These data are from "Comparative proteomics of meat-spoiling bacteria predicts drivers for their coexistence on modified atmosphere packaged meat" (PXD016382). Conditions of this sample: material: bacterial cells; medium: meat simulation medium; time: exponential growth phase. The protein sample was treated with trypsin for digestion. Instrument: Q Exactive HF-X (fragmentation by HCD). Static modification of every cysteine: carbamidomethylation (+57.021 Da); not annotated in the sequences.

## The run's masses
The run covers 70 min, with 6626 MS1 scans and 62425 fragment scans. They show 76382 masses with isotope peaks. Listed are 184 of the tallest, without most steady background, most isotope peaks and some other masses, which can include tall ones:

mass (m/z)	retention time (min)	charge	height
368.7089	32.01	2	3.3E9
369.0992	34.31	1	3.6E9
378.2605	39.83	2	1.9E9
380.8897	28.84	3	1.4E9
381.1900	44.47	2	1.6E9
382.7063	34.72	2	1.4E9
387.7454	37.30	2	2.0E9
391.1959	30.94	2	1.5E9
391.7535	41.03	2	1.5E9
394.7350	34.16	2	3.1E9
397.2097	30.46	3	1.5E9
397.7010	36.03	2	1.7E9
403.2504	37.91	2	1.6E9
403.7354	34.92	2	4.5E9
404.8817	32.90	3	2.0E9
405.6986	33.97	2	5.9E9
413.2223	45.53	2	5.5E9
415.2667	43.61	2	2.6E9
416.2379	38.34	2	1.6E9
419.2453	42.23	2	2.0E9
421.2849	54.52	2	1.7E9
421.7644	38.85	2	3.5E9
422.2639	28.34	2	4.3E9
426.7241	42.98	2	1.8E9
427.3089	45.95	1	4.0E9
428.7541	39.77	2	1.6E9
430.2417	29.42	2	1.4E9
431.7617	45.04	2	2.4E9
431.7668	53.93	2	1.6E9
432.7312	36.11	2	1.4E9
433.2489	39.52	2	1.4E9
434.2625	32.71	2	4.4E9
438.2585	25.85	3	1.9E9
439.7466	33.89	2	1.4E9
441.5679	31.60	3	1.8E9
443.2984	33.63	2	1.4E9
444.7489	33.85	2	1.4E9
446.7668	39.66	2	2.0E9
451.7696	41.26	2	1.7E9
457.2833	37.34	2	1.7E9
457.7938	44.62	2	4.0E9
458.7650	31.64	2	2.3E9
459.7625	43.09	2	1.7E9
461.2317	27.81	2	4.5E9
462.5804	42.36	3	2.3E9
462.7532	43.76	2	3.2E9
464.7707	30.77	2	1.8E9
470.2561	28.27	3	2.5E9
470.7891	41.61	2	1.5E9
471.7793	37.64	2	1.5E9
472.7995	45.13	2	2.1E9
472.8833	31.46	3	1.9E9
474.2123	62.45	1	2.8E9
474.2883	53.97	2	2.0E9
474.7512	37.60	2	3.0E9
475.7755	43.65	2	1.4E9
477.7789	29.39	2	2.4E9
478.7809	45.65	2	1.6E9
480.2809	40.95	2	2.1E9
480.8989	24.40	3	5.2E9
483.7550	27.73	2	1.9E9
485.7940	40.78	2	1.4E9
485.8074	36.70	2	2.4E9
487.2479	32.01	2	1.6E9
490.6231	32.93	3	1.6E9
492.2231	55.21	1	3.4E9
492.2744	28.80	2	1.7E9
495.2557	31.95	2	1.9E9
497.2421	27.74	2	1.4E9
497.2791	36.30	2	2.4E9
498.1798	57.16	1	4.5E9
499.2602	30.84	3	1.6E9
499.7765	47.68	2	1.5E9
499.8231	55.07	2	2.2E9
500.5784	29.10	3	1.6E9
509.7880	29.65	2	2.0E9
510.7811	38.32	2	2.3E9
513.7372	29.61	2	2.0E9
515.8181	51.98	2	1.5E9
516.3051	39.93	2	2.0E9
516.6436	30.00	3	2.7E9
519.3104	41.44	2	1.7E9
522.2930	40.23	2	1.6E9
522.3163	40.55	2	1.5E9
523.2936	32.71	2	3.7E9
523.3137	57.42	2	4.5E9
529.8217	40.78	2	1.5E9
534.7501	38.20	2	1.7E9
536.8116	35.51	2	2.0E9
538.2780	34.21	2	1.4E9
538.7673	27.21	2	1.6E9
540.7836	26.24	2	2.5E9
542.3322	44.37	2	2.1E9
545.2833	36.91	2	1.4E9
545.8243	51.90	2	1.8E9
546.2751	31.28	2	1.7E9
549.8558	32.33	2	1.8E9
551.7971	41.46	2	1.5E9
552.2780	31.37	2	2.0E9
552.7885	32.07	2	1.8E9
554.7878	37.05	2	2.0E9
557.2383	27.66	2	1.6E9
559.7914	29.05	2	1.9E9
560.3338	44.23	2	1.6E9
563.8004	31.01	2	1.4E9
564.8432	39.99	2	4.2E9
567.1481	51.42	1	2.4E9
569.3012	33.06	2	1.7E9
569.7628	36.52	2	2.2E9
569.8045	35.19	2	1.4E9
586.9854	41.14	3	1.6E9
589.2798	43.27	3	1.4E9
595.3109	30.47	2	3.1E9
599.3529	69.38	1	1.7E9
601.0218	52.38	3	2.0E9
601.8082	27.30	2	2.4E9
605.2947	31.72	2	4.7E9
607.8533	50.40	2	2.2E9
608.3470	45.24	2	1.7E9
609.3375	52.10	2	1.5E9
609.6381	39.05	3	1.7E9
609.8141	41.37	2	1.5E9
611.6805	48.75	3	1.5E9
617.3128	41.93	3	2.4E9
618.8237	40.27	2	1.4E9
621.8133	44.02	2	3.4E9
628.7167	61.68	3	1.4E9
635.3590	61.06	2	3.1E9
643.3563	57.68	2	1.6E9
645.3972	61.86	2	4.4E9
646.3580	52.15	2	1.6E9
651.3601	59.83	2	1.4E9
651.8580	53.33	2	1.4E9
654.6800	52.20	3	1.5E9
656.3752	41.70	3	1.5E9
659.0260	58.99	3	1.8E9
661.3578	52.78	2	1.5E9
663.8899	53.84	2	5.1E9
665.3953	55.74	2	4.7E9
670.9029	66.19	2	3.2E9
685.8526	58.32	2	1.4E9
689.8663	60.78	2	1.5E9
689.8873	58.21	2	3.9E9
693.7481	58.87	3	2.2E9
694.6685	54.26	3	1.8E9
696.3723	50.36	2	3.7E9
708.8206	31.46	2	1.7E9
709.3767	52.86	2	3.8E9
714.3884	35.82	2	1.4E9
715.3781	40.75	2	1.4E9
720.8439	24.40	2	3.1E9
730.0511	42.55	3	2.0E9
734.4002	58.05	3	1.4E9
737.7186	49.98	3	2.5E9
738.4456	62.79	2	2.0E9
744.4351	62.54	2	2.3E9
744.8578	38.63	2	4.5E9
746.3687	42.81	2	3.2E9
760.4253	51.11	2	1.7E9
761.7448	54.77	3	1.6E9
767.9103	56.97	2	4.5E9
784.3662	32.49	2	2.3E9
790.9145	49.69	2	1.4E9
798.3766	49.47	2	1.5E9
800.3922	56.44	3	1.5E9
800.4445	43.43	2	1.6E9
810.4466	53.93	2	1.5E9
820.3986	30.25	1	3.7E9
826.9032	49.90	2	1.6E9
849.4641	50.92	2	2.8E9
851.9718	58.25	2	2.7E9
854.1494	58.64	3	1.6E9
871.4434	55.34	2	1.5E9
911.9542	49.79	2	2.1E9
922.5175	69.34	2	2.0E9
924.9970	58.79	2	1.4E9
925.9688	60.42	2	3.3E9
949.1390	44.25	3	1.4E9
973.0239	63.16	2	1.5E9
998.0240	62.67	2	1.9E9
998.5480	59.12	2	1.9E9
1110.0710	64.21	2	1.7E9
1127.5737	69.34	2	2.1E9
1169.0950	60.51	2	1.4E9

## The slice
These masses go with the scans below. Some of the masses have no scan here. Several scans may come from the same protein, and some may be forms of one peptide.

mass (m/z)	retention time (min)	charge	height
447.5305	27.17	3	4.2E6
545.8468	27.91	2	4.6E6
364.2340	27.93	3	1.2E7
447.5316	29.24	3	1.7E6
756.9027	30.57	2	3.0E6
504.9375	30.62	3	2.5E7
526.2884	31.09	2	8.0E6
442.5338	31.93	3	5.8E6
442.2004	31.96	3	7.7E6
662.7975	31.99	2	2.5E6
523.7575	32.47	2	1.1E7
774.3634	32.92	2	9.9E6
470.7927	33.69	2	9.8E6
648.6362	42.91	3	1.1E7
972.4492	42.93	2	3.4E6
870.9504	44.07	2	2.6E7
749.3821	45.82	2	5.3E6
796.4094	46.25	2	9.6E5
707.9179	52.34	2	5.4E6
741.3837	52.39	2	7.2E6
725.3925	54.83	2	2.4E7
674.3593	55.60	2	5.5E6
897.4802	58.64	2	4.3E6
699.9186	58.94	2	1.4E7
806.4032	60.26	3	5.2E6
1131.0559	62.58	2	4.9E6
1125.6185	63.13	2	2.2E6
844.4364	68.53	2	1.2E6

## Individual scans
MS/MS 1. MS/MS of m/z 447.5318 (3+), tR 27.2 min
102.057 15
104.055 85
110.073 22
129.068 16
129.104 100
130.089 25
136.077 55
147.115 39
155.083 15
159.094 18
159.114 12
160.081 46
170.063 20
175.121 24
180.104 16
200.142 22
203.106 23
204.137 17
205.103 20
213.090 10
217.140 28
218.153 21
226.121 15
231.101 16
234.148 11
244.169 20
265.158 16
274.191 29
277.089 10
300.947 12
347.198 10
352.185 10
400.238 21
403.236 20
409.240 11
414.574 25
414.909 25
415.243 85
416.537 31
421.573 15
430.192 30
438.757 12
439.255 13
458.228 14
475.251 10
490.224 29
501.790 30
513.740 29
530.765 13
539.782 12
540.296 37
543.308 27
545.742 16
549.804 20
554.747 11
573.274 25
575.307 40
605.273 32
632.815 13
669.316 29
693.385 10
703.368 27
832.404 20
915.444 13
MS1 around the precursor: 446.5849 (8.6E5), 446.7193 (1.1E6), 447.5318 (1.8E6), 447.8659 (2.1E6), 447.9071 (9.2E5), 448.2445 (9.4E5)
Sequence: MTEM(ox)EYHEVR (99%)
Protein: Endonuclease MutS2 (mutS2, A0AAW9JPK1)
Ion assignments: y1 = 175.121; y2 = 274.191; y3 = 403.236; y4 = 540.296; y5 = 703.368; y5(2+) = 352.185; y6 = 832.404; y7(2+) = 490.224; y8(2+) = 554.747; y9(2+) = 605.273; y7-64 = 915.444; y7-64(2+) = 458.228; y8-18(2+) = 545.742; y9-64(2+) = 573.274; a2 = 205.103; Imm-E = 102.057; Imm-M = 104.055; Imm-H = 110.073; Imm-Y = 136.077

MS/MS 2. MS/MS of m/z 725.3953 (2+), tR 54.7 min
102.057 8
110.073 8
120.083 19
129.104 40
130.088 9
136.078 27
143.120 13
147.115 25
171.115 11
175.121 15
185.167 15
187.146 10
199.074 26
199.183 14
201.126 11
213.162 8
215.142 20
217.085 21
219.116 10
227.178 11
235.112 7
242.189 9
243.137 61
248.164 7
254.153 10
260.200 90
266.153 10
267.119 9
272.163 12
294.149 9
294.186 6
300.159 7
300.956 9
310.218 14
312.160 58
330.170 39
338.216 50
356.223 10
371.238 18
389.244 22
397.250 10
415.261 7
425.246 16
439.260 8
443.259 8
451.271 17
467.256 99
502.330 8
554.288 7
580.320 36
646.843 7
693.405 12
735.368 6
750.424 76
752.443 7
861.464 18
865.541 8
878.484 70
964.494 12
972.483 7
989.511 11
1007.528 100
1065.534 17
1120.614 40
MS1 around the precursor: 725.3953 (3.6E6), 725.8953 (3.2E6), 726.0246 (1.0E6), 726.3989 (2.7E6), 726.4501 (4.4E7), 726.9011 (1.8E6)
Sequence: ESLLEQGIEIYR (99%)
Protein: Cation-transporting P-type ATPase (RAK27_14715, A0AAW9K805)
Ion assignments: y1 = 175.121; y3 = 451.271; y4 = 580.320; y5 = 693.405; y6 = 750.424; y7 = 878.484; y8 = 1007.528; y9 = 1120.614; b2 = 217.085; b3 = 330.170; b4 = 443.259; y7-17 = 861.464; y8-18 = 989.511; b2-18 = 199.074; b3-18 = 312.160; b4-18 = 425.246; b5-18 = 554.288; a1 = 102.057; a4 = 415.261; int(GI-28) = 143.120; int(GI) = 171.115; int(LL-28) = 199.183; int(SL) = 201.126; int(LE-28) = 215.142; int(LL) = 227.178; int(LE) = 243.137; int(GIE) = 300.159; int(LLE) = 356.223; Imm-Y = 136.078

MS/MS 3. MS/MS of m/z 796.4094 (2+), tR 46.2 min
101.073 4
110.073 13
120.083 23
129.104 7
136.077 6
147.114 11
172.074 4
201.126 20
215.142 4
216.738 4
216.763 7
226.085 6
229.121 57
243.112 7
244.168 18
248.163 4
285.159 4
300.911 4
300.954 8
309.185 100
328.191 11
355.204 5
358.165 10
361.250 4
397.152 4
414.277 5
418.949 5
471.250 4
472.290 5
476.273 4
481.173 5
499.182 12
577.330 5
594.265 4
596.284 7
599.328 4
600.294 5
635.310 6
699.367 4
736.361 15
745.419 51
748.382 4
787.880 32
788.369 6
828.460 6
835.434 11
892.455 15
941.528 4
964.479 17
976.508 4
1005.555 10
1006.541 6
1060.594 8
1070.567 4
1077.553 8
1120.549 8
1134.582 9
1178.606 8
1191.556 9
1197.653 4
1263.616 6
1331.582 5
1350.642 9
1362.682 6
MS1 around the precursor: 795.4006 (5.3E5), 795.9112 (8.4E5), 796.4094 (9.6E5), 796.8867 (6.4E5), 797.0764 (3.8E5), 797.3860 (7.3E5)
Sequence: VEVEELM(ox)PATDLTK selected as M+1 (99%)
Protein: Endonuclease MutS2 (mutS2, A0AAW9JPK1)
Ion assignments: y1 = 147.114; y2 = 248.163; y3 = 361.250; y4 = 476.273; y5 = 577.330; y7 = 745.419; y8 = 892.455; y10 = 1134.582; y11 = 1263.616; y12 = 1362.682; b2 = 229.121; b3 = 328.191; b6 = 699.367; y1-18 = 129.104; y8-64 = 828.460; a2 = 201.126; int(EVE) = 358.165; int(VEEL) = 471.250

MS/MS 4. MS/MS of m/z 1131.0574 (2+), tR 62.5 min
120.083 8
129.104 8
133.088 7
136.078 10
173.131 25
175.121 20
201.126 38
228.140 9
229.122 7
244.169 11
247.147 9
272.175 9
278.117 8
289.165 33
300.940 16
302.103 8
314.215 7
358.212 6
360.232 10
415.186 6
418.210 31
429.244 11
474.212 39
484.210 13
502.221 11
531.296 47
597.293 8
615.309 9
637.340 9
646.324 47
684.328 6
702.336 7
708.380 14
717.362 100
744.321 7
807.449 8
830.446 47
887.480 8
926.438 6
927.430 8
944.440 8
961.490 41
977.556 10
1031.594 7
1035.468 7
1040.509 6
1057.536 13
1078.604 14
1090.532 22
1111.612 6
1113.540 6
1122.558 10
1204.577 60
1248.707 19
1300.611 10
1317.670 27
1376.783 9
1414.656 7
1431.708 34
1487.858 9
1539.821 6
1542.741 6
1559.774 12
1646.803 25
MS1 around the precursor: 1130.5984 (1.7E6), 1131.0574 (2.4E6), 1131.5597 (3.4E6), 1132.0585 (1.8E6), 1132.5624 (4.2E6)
Sequence: SLIDGESQNLNEMIADLENR (99%)
Protein: Endonuclease MutS2 (mutS2, A0AAW9JPK1)
Ion assignments: y1 = 175.121; y2 = 289.165; y3 = 418.210; y4 = 531.296; y5 = 646.324; y6 = 717.362; y7 = 830.446; y8 = 961.490; y9 = 1090.532; y10 = 1204.577; y11 = 1317.670; y12 = 1431.708; y13 = 1559.774; y14 = 1646.803; b2 = 201.126; b3 = 314.215; b4 = 429.244; b6 = 615.309; b7 = 702.336; b9 = 944.440; b10 = 1057.536; b12 = 1300.611; y13-17 = 1542.741; b6-18 = 597.293; b7-18 = 684.328; b9-18 = 926.438; b10-17 = 1040.509; a2 = 173.131; int(ID) = 229.122; int(DGE) = 302.103; int(IDGE) = 415.186

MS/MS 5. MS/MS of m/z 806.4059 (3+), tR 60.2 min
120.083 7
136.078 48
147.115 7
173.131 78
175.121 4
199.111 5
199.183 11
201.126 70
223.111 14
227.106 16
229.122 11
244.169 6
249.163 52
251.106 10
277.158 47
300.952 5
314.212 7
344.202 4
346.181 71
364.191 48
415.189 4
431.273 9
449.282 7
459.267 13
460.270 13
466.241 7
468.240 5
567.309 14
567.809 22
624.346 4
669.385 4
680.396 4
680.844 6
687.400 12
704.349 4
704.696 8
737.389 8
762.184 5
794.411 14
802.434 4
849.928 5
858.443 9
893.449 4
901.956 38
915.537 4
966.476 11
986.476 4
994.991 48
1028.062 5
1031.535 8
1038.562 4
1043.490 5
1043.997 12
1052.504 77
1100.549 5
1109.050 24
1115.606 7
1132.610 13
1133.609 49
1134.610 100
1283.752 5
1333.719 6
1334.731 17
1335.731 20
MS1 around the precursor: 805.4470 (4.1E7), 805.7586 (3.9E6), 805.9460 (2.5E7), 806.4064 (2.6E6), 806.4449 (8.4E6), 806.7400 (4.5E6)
Compared with scan 4, the neutral mass is about 156.10 Da heavier. The peaks in common include scan 4's b2, b3 and y1. Moved by the same mass: scan 4's y4 to 687.400 (y5 here), y5 to 802.434 (y6 here).
Sequence: SLIDGESQNLNEMIADLENRR (99%)
Protein: Endonuclease MutS2 (mutS2, A0AAW9JPK1)
Ion assignments: y1 = 175.121; y5 = 687.400; y5(2+) = 344.202; y6 = 802.434; y11(2+) = 680.844; y12(2+) = 737.389; y13(2+) = 794.411; y14(2+) = 858.443; y15(2+) = 901.956; y16(2+) = 966.476; y17(2+) = 994.991; y18(2+) = 1052.504; y19(2+) = 1109.050; b2 = 201.126; b3 = 314.212; y5-18 = 669.385; y14-17(2+) = 849.928; y15-17(2+) = 893.449; y17-17(2+) = 986.476; y18-18(2+) = 1043.490; y18-17(2+) = 1043.997; a2 = 173.131; int(IDGE) = 415.189

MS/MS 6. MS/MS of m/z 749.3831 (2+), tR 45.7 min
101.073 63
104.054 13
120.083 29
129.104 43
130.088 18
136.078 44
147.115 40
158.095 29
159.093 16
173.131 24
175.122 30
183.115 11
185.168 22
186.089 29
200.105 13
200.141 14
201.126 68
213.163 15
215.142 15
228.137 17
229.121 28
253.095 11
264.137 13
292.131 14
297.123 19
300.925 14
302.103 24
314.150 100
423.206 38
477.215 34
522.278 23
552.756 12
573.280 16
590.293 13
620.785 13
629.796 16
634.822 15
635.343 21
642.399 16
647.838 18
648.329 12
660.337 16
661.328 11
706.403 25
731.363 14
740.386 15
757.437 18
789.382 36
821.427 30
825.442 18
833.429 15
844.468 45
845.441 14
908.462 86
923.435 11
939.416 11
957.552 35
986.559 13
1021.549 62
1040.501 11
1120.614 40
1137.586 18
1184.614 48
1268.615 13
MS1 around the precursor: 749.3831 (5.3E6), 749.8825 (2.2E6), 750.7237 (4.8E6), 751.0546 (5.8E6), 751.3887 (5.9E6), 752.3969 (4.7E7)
Sequence: NAQYLSDALVTM(ox)R (99%)
Protein: Endonuclease MutS2 (mutS2, A0AAW9JPK1)
Ion assignments: y1 = 175.122; y3 = 423.206; y4 = 522.278; y6 = 706.403; y7 = 821.427; y8 = 908.462; y9 = 1021.549; y10 = 1184.614; b2 = 186.089; b3 = 314.150; b4 = 477.215; b5 = 590.293; y6-64 = 642.399; y8-64 = 844.468; y9-64 = 957.552; y10-64 = 1120.614; y11-18(2+) = 647.838; y11-17(2+) = 648.329; b3-17 = 297.123; b5-17 = 573.280; a2 = 158.095; int(LS-28) = 173.131; int(LS-18) = 183.115; int(LV-28) = 185.168; int(AQ) = 200.105; int(LS) = 201.126; int(LV) = 213.163; int(QY-28) = 264.137; int(QY) = 292.131; Imm-Q = 101.073; Imm-M = 104.054; Imm-Y = 136.078

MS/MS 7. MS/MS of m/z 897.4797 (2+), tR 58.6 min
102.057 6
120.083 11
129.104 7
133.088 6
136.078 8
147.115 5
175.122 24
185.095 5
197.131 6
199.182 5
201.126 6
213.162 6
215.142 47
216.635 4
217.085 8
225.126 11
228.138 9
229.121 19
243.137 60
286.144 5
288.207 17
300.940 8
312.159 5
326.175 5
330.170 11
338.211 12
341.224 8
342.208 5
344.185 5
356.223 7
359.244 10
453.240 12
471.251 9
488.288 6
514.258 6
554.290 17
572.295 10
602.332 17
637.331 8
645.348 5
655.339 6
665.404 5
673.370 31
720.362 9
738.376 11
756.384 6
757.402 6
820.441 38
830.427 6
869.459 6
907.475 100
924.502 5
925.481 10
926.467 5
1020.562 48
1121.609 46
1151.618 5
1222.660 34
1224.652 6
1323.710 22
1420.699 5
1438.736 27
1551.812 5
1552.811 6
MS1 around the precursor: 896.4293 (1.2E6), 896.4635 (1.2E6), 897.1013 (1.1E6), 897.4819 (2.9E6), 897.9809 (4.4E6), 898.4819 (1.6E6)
Sequence: ELLDTTTLSFANEALR (99%)
Protein: Cation-transporting P-type ATPase (RAK27_14715, A0AAW9K805)
Ion assignments: y1 = 175.122; y2 = 288.207; y3 = 359.244; y4 = 488.288; y5 = 602.332; y6 = 673.370; y7 = 820.441; y8 = 907.475; y9 = 1020.562; y10 = 1121.609; y11 = 1222.660; y12 = 1323.710; y13 = 1438.736; y14 = 1551.812; b2 = 243.137; b3 = 356.223; b4 = 471.251; b5 = 572.295; b2-18 = 225.126; b3-18 = 338.211; b4-18 = 453.240; b5-18 = 554.290; b6-18 = 655.339; b7-18 = 756.384; a1 = 102.057; a2 = 215.142; int(LS) = 201.126; int(DT) = 217.085; int(LD) = 229.121; int(LDT-18) = 312.159; int(LDT) = 330.170; int(LLD) = 342.208; Imm-F = 120.083; y14+i = 1552.811

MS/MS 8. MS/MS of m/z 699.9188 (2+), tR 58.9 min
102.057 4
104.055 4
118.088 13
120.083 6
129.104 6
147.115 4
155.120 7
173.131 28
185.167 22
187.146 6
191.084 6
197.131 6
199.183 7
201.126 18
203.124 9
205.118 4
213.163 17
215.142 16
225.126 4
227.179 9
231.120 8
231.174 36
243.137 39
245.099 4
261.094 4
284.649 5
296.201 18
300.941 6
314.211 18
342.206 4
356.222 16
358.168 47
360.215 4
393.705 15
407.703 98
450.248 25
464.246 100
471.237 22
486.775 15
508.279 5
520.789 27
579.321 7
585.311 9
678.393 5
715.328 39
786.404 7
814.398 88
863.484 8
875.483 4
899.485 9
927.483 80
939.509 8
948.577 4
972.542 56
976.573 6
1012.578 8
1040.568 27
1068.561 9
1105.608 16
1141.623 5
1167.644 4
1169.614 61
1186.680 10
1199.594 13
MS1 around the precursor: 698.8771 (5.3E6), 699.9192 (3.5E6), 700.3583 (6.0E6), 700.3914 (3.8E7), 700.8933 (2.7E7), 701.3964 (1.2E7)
Sequence: LVTLPTLNQMIR (90%)
Protein: Endonuclease MutS2 (mutS2, A0AAW9JPK1)
Ion assignments: y7 = 875.483; y8 = 972.542; y8(2+) = 486.775; y10 = 1186.680; b2 = 213.163; b3 = 314.211; b3-18 = 296.201; a2 = 185.167; Imm-M = 104.055
Probable second peptide in the scan: RGDAAPM(ox)VIIELV/2 at m/z 700.39, with y1 = 118.088; y2 = 231.174; y3 = 360.215; b5 = 471.237; b7 = 715.328; b8 = 814.398; b9 = 927.483; b10 = 1040.568; b11 = 1169.614

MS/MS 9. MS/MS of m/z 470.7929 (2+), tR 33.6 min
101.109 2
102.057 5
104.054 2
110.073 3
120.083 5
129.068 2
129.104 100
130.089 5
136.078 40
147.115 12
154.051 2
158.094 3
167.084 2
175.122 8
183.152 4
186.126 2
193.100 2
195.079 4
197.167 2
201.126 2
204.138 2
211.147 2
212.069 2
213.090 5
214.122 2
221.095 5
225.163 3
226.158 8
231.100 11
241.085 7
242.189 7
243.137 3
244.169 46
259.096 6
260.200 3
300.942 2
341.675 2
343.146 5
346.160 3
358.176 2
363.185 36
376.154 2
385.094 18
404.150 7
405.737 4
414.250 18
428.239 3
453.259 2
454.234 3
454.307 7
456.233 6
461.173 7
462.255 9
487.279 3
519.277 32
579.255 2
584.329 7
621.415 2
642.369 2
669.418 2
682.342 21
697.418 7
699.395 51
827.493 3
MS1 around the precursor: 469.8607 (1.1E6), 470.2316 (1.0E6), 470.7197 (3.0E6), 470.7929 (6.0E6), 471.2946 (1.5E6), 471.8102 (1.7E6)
Sequence: LKGGMPIPK (99%)
Protein: Endonuclease MutS2 (mutS2, A0AAW9JPK1)
Ion assignments: y1 = 147.115; y2 = 244.169; y4 = 454.307; y6 = 642.369; y7 = 699.395; y8 = 827.493; y8(2+) = 414.250; b2 = 242.189; b5 = 487.279; b6 = 584.329; b7 = 697.418; y1-18 = 129.104; y1-17 = 130.089; y2-18 = 226.158; y8-17(2+) = 405.737; b2-17 = 225.163; a7 = 669.418; int(GGMP) = 343.146; Imm-K = 101.109; Imm-M = 104.054
Probable second peptide in the scan: EEYGVGMR/2 at m/z 470.72, with y1 = 175.122; b2 = 259.096; y3 = 363.185; y4 = 462.255; y5 = 519.277; y6 = 682.342

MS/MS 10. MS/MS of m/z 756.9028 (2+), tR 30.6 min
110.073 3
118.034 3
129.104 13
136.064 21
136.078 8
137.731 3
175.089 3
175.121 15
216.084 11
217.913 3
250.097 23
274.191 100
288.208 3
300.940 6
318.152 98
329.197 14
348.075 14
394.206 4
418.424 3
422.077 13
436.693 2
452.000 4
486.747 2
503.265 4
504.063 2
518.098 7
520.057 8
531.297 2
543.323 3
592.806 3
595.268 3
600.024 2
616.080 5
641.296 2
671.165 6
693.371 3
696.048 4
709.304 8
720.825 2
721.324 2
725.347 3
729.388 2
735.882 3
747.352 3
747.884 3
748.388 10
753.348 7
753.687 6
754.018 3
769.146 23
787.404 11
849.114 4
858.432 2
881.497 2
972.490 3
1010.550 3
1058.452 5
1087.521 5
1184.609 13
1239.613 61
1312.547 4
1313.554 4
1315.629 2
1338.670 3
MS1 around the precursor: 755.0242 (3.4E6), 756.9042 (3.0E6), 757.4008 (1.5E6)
Sequence: ATRPLVNEENDVR (99%)
Protein: Endonuclease MutS2 (mutS2, A0AAW9JPK1)
Ion assignments: y1 = 175.121; y2 = 274.191; y4 = 503.265; y10 = 1184.609; y10(2+) = 592.806; b3 = 329.197; b8 = 881.497; b9 = 1010.550; b11 = 1239.613; b12 = 1338.670; prec-17(2+) = 748.388

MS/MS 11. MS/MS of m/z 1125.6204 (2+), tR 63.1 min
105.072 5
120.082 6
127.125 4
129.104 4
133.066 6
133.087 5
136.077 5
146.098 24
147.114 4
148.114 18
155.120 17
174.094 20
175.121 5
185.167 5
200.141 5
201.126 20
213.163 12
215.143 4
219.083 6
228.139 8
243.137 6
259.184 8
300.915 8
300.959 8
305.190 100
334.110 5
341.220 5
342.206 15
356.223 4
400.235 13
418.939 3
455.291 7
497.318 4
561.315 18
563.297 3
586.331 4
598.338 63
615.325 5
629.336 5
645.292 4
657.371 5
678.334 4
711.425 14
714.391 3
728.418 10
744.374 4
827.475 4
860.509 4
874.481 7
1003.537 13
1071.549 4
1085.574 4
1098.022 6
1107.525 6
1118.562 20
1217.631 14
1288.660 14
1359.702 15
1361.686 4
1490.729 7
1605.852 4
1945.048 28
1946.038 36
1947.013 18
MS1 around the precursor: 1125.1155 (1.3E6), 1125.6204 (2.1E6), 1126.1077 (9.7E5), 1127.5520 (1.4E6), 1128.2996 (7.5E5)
Sequence: none found

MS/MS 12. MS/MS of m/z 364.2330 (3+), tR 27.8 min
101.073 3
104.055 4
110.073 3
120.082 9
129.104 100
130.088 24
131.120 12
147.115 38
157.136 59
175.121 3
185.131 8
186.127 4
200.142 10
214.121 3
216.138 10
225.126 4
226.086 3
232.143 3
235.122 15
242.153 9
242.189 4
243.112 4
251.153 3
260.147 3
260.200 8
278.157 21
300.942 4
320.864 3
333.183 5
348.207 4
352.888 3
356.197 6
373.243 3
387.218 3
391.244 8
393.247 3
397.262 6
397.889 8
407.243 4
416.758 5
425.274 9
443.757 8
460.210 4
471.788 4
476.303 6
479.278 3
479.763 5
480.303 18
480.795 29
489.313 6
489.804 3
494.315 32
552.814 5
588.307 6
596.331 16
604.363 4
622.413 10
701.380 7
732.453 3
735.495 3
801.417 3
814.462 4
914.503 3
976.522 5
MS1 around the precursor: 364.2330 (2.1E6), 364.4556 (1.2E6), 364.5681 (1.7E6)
Sequence: LQNIKPHLK (99%)
Protein: Endonuclease MutS2 (mutS2, A0AAW9JPK1)
Ion assignments: y1 = 147.115; y2 = 260.200; y3 = 397.262; y4 = 494.315; y5 = 622.413; y6 = 735.495; y7(2+) = 425.274; b2 = 242.153; b3 = 356.197; y1-18 = 129.104; y1-17 = 130.088; y2-18 = 242.189; y4-18 = 476.303; y7-17(2+) = 416.758; y8-17(2+) = 480.795; b2-17 = 225.126; b7-17 = 814.462; b7-18(2+) = 407.243; int(PHL) = 348.207; Imm-Q = 101.073; Imm-H = 110.073

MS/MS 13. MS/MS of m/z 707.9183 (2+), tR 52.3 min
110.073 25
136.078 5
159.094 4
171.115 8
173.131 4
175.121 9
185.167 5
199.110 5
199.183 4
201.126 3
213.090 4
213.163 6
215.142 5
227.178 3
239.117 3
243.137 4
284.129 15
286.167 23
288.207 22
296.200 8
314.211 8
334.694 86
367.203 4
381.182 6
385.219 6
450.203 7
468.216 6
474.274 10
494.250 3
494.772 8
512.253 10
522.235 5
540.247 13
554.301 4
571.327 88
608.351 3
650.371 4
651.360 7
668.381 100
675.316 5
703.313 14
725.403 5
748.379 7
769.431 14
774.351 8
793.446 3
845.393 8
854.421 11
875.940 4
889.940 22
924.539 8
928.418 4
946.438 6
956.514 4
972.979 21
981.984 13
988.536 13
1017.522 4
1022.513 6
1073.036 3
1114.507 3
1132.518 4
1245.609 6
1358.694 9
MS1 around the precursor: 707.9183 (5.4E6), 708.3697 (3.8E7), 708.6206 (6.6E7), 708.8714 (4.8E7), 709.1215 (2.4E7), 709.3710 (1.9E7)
Relative to scan 8, the neutral mass is about 16.00 Da heavier. The peaks in common include scan 8's b2 and b3. Shifted by that mass, divided by the ion's charge: that scan's y8 to 988.536, y8(2+) to 494.772.
Sequence: LVTLPTLNQM(ox)IR (90%)
Protein: Endonuclease MutS2 (mutS2, A0AAW9JPK1)
Ion assignments: y1 = 175.121; y2 = 288.207; y8 = 988.536; y8(2+) = 494.772; b2 = 213.163; b3 = 314.211; y8-64 = 924.539; b3-18 = 296.200; a2 = 185.167
Probable second peptide in the scan: VSDTHYAATWLLHPDAPSVTPPGEIR/4 at m/z 708.37, with y4 = 474.274; b5 = 540.247; y5 = 571.327; y6 = 668.381; b6 = 703.313; y7 = 769.431; b7 = 774.351; b8 = 845.393; b9 = 946.438; b10 = 1132.518; b11 = 1245.609; b12 = 1358.694

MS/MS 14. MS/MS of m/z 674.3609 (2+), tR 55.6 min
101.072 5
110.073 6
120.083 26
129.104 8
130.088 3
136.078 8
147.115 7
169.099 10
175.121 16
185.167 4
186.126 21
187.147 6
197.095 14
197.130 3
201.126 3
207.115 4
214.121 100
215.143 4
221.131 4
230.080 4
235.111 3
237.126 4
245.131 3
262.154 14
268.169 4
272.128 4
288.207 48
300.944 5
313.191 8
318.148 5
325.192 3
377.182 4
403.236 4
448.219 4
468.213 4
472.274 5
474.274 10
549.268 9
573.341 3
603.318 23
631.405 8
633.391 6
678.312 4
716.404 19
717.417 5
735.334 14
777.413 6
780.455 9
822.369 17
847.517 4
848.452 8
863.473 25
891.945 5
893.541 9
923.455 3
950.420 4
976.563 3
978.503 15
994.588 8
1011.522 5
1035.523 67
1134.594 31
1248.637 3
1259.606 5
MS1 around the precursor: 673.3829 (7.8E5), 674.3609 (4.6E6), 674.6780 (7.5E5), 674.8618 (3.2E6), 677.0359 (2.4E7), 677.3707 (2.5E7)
Sequence: VNVGDFIEADIR (99%)
Protein: Cation-transporting P-type ATPase (RAK27_14715, A0AAW9K805)
Ion assignments: y1 = 175.121; y2 = 288.207; y3 = 403.236; y4 = 474.274; y5 = 603.318; y6 = 716.404; y7 = 863.473; y8 = 978.503; y9 = 1035.523; y10 = 1134.594; y11 = 1248.637; b2 = 214.121; b3 = 313.191; b2-17 = 197.095; b5-17 = 468.213; a2 = 186.126; int(VGD) = 272.128; Imm-F = 120.083

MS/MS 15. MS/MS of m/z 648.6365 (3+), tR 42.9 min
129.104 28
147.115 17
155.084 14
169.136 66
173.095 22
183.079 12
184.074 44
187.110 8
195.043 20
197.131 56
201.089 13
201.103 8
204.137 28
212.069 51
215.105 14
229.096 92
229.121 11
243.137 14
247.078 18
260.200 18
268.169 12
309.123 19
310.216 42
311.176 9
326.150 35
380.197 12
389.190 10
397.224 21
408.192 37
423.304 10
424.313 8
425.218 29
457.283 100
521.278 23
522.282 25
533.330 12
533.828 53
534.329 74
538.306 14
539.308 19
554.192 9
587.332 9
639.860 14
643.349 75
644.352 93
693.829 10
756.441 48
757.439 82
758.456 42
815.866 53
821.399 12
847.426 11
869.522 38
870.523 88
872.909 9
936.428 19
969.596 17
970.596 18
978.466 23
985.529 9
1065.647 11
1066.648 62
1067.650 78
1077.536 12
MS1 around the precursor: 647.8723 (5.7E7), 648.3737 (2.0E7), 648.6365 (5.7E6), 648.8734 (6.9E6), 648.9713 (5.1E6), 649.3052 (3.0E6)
Sequence: EAIDEDGHVMDDASQALK (90%)
Protein: Endonuclease MutS2 (mutS2, A0AAW9JPK1)
Ion assignments: y1 = 147.115; y2 = 260.200; y8 = 847.426; y9 = 978.466; y10 = 1077.536; y13(2+) = 693.829; y15(2+) = 815.866; b2 = 201.089; y1-18 = 129.104; b2-18 = 183.079; a2 = 173.095
Probable second peptide in the scan: NNPVLIGEPGVGK/2 at m/z 647.37, with y2 = 204.137; b2 = 229.096; b3 = 326.150; b4 = 425.218; y5 = 457.283; b5 = 538.306; y7 = 643.349; y9 = 869.522; y11 = 1065.647

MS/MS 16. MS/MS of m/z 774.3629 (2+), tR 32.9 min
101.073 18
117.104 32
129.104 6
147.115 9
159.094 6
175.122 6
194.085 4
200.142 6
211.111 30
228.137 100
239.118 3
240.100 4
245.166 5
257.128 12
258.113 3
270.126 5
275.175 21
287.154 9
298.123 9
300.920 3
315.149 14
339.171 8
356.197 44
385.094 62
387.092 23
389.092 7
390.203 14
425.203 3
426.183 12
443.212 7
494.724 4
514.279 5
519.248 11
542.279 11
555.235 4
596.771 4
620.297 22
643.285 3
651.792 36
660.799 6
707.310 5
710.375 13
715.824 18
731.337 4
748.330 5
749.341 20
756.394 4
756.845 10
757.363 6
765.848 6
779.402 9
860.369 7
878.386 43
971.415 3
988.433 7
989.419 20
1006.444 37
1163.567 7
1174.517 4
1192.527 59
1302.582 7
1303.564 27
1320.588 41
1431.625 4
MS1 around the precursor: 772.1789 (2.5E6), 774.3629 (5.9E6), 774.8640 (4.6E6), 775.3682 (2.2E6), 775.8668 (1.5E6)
Sequence: VQQWQEETEDGAK (99%)
Protein: Endonuclease MutS2 (mutS2, A0AAW9JPK1)
Ion assignments: y1 = 147.115; y3 = 275.175; y4 = 390.203; y5 = 519.248; y6 = 620.297; y7 = 749.341; y8 = 878.386; y9 = 1006.444; y10 = 1192.527; y10(2+) = 596.771; y11 = 1320.588; y11(2+) = 660.799; b2 = 228.137; b3 = 356.197; b4 = 542.279; y1-18 = 129.104; y7-18 = 731.337; y8-18 = 860.369; y9-18 = 988.433; y9-17 = 989.419; y9-18(2+) = 494.724; y10-18 = 1174.517; y11-18 = 1302.582; y11-17 = 1303.564; y11-18(2+) = 651.792; y12-17 = 1431.625; y12-18(2+) = 715.824; b2-17 = 211.111; b3-17 = 339.171; a2 = 200.142; prec-17(2+) = 765.848; int(QE-18) = 240.100; int(QQ) = 257.128; int(QE) = 258.113; int(QW-28) = 287.154; int(QW) = 315.149; int(QQW) = 443.212; Imm-Q = 101.073; Imm-W = 159.094

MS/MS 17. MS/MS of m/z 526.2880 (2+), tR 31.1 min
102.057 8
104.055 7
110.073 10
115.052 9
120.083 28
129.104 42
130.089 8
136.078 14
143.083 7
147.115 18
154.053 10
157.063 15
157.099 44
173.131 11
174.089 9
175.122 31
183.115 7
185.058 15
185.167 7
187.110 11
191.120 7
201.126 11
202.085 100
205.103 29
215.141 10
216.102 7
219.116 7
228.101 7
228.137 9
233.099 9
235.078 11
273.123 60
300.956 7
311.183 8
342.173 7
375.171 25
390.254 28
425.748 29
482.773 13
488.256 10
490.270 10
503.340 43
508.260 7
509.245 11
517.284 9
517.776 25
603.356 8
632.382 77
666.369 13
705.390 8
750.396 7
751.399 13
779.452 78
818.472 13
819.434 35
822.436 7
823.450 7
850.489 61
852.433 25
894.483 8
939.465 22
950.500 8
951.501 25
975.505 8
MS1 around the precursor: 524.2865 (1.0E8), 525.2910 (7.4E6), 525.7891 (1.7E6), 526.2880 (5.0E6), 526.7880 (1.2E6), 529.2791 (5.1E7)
Sequence: SNAFEISKR (99%)
Protein: Endonuclease MutS2 (mutS2, A0AAW9JPK1)
Ion assignments: y1 = 175.122; y3 = 390.254; y4 = 503.340; y5 = 632.382; y6 = 779.452; y7 = 850.489; y7(2+) = 425.748; y8(2+) = 482.773; b2 = 202.085; b3 = 273.123; b2-17 = 185.058; a2 = 174.089; prec-18(2+) = 517.284; prec-17(2+) = 517.776; int(IS-28) = 173.131; int(IS-18) = 183.115; int(AF-28) = 191.120; int(IS) = 201.126; int(AF) = 219.116; Imm-E = 102.057; Imm-F = 120.083

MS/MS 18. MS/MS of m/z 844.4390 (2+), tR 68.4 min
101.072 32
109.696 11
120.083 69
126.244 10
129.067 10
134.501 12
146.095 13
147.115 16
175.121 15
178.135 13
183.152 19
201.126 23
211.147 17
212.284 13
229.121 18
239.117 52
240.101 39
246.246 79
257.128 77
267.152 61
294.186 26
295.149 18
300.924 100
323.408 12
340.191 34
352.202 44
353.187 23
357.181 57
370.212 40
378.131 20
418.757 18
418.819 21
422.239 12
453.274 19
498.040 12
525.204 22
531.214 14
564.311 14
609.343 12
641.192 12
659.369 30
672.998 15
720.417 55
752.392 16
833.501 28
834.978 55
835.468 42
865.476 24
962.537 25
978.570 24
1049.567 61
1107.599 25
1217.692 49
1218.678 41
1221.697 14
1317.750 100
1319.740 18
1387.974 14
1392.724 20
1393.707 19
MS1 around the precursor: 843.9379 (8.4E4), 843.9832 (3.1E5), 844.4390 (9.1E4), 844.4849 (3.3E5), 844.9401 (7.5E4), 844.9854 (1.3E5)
Sequence: FFDDLSEIGVELFR selected as M+1 (99%)
Protein: Endonuclease MutS2 (mutS2, A0AAW9JPK1)
Ion assignments: y1 = 175.121; y4 = 564.311; y6 = 720.417; y7 = 833.501; y8 = 962.537; y9 = 1049.567; y12 = 1392.724; b2 = 295.149; b4 = 525.204; a2 = 267.152; int(FDD) = 378.131; Imm-F = 120.083

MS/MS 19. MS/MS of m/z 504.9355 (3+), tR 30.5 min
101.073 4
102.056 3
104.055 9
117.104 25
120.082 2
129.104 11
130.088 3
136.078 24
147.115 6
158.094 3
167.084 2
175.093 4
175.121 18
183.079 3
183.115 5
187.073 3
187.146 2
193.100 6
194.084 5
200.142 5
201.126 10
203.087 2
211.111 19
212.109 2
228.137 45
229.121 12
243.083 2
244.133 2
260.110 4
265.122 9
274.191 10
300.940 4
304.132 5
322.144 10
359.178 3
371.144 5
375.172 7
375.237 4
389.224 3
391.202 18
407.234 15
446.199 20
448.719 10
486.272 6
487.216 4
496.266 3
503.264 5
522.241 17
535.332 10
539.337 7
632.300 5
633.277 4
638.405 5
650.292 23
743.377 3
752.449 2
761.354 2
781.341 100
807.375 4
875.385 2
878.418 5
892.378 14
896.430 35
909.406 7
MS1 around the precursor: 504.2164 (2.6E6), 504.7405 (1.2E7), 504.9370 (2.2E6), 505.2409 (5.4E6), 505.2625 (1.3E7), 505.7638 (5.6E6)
Same neutral mass as scan 10, at another charge and at about the same time. Shared peaks include that scan's y1, y2 and y4.
Sequence: ATRPLVNEENDVR (90%)
Protein: Endonuclease MutS2 (mutS2, A0AAW9JPK1)
Ion assignments: y1 = 175.121; y2 = 274.191; y3 = 389.224; y4 = 503.264; y5 = 632.300; y6 = 761.354; y7 = 875.385; b5 = 539.337; b6 = 638.405; b7 = 752.449; y1-17 = 158.094; Imm-E = 102.056

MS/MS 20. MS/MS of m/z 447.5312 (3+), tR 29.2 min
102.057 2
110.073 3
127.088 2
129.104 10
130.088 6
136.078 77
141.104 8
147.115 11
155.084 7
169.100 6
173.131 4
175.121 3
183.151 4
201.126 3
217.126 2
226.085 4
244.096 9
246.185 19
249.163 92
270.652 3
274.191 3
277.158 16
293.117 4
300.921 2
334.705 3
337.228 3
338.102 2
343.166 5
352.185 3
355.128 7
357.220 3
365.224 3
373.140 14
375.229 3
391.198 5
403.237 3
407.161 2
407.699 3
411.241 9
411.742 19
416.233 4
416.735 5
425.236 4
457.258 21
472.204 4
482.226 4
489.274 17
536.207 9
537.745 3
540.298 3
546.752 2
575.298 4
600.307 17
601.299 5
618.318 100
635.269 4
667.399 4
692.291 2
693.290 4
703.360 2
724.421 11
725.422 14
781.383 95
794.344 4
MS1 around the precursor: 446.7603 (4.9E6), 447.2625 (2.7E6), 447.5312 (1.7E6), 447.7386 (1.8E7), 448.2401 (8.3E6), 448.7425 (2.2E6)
Same precursor as scan 1, but 2 min later. A modification may sit on another residue here, which would move the fragments between the two sites. Shared peaks include that scan's y1, y2, y3, y4, y5 and y5(2+).
Sequence: M(ox)TEMEYHEVR (95%)
Protein: Endonuclease MutS2 (mutS2, A0AAW9JPK1)
Ion assignments: y1 = 175.121; y2 = 274.191; y3 = 403.237; y4 = 540.298; y4(2+) = 270.652; y5 = 703.360; y5(2+) = 352.185; y7(2+) = 482.226; y8(2+) = 546.752; y6-18(2+) = 407.699; y8-18(2+) = 537.745; Imm-E = 102.057; Imm-H = 110.073; Imm-Y = 136.078

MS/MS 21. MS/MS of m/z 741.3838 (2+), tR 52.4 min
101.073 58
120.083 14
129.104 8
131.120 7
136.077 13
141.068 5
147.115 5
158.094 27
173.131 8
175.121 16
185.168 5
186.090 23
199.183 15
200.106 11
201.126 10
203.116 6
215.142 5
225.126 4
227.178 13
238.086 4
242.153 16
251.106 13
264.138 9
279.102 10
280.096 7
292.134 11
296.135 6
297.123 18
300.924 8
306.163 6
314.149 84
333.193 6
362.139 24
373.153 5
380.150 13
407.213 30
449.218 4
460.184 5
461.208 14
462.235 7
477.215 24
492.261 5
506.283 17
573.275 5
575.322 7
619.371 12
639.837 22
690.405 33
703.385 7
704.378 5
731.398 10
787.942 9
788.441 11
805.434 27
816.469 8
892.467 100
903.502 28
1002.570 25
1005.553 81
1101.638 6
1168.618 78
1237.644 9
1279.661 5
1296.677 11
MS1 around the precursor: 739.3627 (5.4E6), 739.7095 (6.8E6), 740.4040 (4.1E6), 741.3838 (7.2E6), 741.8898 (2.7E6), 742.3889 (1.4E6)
Compared with scan 6, the neutral mass is about 16.00 Da lighter. Recurring here: that scan's b2, b3, b4 and y1. Shifted by that mass: that scan's y3 to 407.213, y4 to 506.283, y6 to 690.405, y7 to 805.434, y8 to 892.467.
Sequence: NAQYLSDALVTMR (99%)
Protein: Endonuclease MutS2 (mutS2, A0AAW9JPK1)
Ion assignments: y1 = 175.121; y2 = 306.163; y3 = 407.213; y4 = 506.283; y5 = 619.371; y6 = 690.405; y7 = 805.434; y8 = 892.467; y9 = 1005.553; y10 = 1168.618; y11 = 1296.677; b2 = 186.090; b3 = 314.149; b4 = 477.215; y11-17 = 1279.661; y11-18(2+) = 639.837; b3-17 = 297.123; b4-17 = 460.184; b5-17 = 573.275; a2 = 158.094; a4 = 449.218; int(LS-28) = 173.131; int(AQ) = 200.106; int(LS) = 201.126; int(QY-28) = 264.138; int(QY) = 292.134; Imm-Q = 101.073; Imm-Y = 136.077

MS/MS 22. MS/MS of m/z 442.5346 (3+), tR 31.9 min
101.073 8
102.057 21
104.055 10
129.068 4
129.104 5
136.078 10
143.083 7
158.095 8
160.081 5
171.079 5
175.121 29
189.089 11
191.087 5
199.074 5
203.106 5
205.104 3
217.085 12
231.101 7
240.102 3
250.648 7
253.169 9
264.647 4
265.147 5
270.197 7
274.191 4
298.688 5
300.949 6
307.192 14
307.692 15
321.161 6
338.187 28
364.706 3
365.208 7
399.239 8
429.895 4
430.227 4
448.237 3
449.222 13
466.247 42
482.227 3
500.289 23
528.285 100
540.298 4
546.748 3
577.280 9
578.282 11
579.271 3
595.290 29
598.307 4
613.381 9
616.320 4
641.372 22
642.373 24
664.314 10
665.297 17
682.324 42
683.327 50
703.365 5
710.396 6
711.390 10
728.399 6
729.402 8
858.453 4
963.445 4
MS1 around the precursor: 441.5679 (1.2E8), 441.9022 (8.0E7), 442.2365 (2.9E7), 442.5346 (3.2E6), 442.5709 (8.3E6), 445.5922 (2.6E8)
Sequence: MTEMEYHEVR selected as M+1 (80%)
Protein: Endonuclease MutS2 (mutS2, A0AAW9JPK1), if the peptide is right
Ion assignments: y1 = 175.121; y2 = 274.191; y4 = 540.298; y5 = 703.365; y7 = 963.445; y7(2+) = 482.227; y8(2+) = 546.748; y1-17 = 158.095; a2 = 205.104; Imm-E = 102.057; Imm-M = 104.055; Imm-Y = 136.078

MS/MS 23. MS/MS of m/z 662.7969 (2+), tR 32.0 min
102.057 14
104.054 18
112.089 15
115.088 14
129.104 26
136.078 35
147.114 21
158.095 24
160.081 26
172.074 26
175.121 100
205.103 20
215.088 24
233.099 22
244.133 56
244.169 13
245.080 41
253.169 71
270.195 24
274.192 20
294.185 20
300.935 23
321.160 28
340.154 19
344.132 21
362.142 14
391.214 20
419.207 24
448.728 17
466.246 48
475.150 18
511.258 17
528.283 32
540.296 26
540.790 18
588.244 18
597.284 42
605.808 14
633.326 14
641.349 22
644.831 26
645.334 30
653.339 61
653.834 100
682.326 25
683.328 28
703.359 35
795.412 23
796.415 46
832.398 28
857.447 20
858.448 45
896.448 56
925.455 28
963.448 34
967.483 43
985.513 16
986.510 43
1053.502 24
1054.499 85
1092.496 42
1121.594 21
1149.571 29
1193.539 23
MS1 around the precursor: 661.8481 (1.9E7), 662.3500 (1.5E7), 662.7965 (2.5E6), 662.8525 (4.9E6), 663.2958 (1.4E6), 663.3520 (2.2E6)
Against scan 20, this peptide measures about 15.99 Da lighter. Shared peaks include that scan's y1, y2, y4 and y5.
Sequence: MTEMEYHEVR (99%)
Protein: Endonuclease MutS2 (mutS2, A0AAW9JPK1)
Ion assignments: y1 = 175.121; y2 = 274.192; y4 = 540.296; y5 = 703.359; y6 = 832.398; y7 = 963.448; y8 = 1092.496; y9 = 1193.539; b2 = 233.099; b3 = 362.142; y1-17 = 158.095; b2-18 = 215.088; b3-18 = 344.132; a2 = 205.103; Imm-E = 102.057; Imm-M = 104.054; Imm-R-17 = 112.089; Imm-Y = 136.078
Probable second peptide in the scan: LREEISEQYR/2 at m/z 661.85, with b2 = 270.195; y3 = 466.246; b4 = 528.283; y5 = 682.326; y6 = 795.412; b7 = 857.447; b8 = 985.513; y8 = 1053.502

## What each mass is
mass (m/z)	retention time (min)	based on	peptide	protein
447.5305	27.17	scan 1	MTEM(ox)EYHEVR	mutS2
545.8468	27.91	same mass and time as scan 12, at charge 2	LQNIKPHLK	mutS2
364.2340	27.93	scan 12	LQNIKPHLK	mutS2
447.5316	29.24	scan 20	M(ox)TEMEYHEVR	mutS2
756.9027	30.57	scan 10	ATRPLVNEENDVR	mutS2
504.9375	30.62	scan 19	ATRPLVNEENDVR	mutS2
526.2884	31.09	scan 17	SNAFEISKR	mutS2
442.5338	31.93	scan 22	MTEMEYHEVR selected as M+1 (uncertain)	mutS2, if the peptide is right
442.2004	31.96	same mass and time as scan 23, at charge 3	MTEMEYHEVR	mutS2
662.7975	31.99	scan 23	MTEMEYHEVR	mutS2
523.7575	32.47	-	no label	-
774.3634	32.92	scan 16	VQQWQEETEDGAK	mutS2
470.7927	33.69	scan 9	LKGGMPIPK	mutS2
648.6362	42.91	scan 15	EAIDEDGHVMDDASQALK	mutS2
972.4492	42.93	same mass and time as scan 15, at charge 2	EAIDEDGHVMDDASQALK	mutS2
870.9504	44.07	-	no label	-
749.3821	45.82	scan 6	NAQYLSDALVTM(ox)R	mutS2
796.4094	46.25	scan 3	VEVEELM(ox)PATDLTK selected as M+1	mutS2
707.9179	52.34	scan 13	LVTLPTLNQM(ox)IR	mutS2
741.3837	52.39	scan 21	NAQYLSDALVTMR	mutS2
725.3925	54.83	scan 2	ESLLEQGIEIYR	Cation-transporting P-type ATPase (A0AAW9K805)
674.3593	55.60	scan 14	VNVGDFIEADIR	Cation-transporting P-type ATPase (A0AAW9K805)
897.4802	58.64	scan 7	ELLDTTTLSFANEALR	Cation-transporting P-type ATPase (A0AAW9K805)
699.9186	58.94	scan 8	LVTLPTLNQMIR	mutS2
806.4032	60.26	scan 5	SLIDGESQNLNEMIADLENRR	mutS2
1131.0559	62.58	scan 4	SLIDGESQNLNEMIADLENR	mutS2
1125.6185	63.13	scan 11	no label	-
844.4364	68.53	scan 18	FFDDLSEIGVELFR selected as M+1	mutS2

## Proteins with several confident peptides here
- Scans 1, 3, 4, 5, 6, 8, 9, 10, 12, 13, 15, 16, 17, 18, 19, 20, 21 and 23: 13 peptides of Endonuclease MutS2 (mutS2, A0AAW9JPK1). These scans cover residues 29-55, 59-76, 105-118, 126-155, 180-192, 290-302, 488-496, 509-529 and 531-540 of its 788 residues. Scan 22 may belong here too.
- Scans 2, 7 and 14: 3 peptides of Cation-transporting P-type ATPase (RAK27_14715, A0AAW9K805). These scans cover residues 155-166, 439-450 and 503-518 of its 921 residues.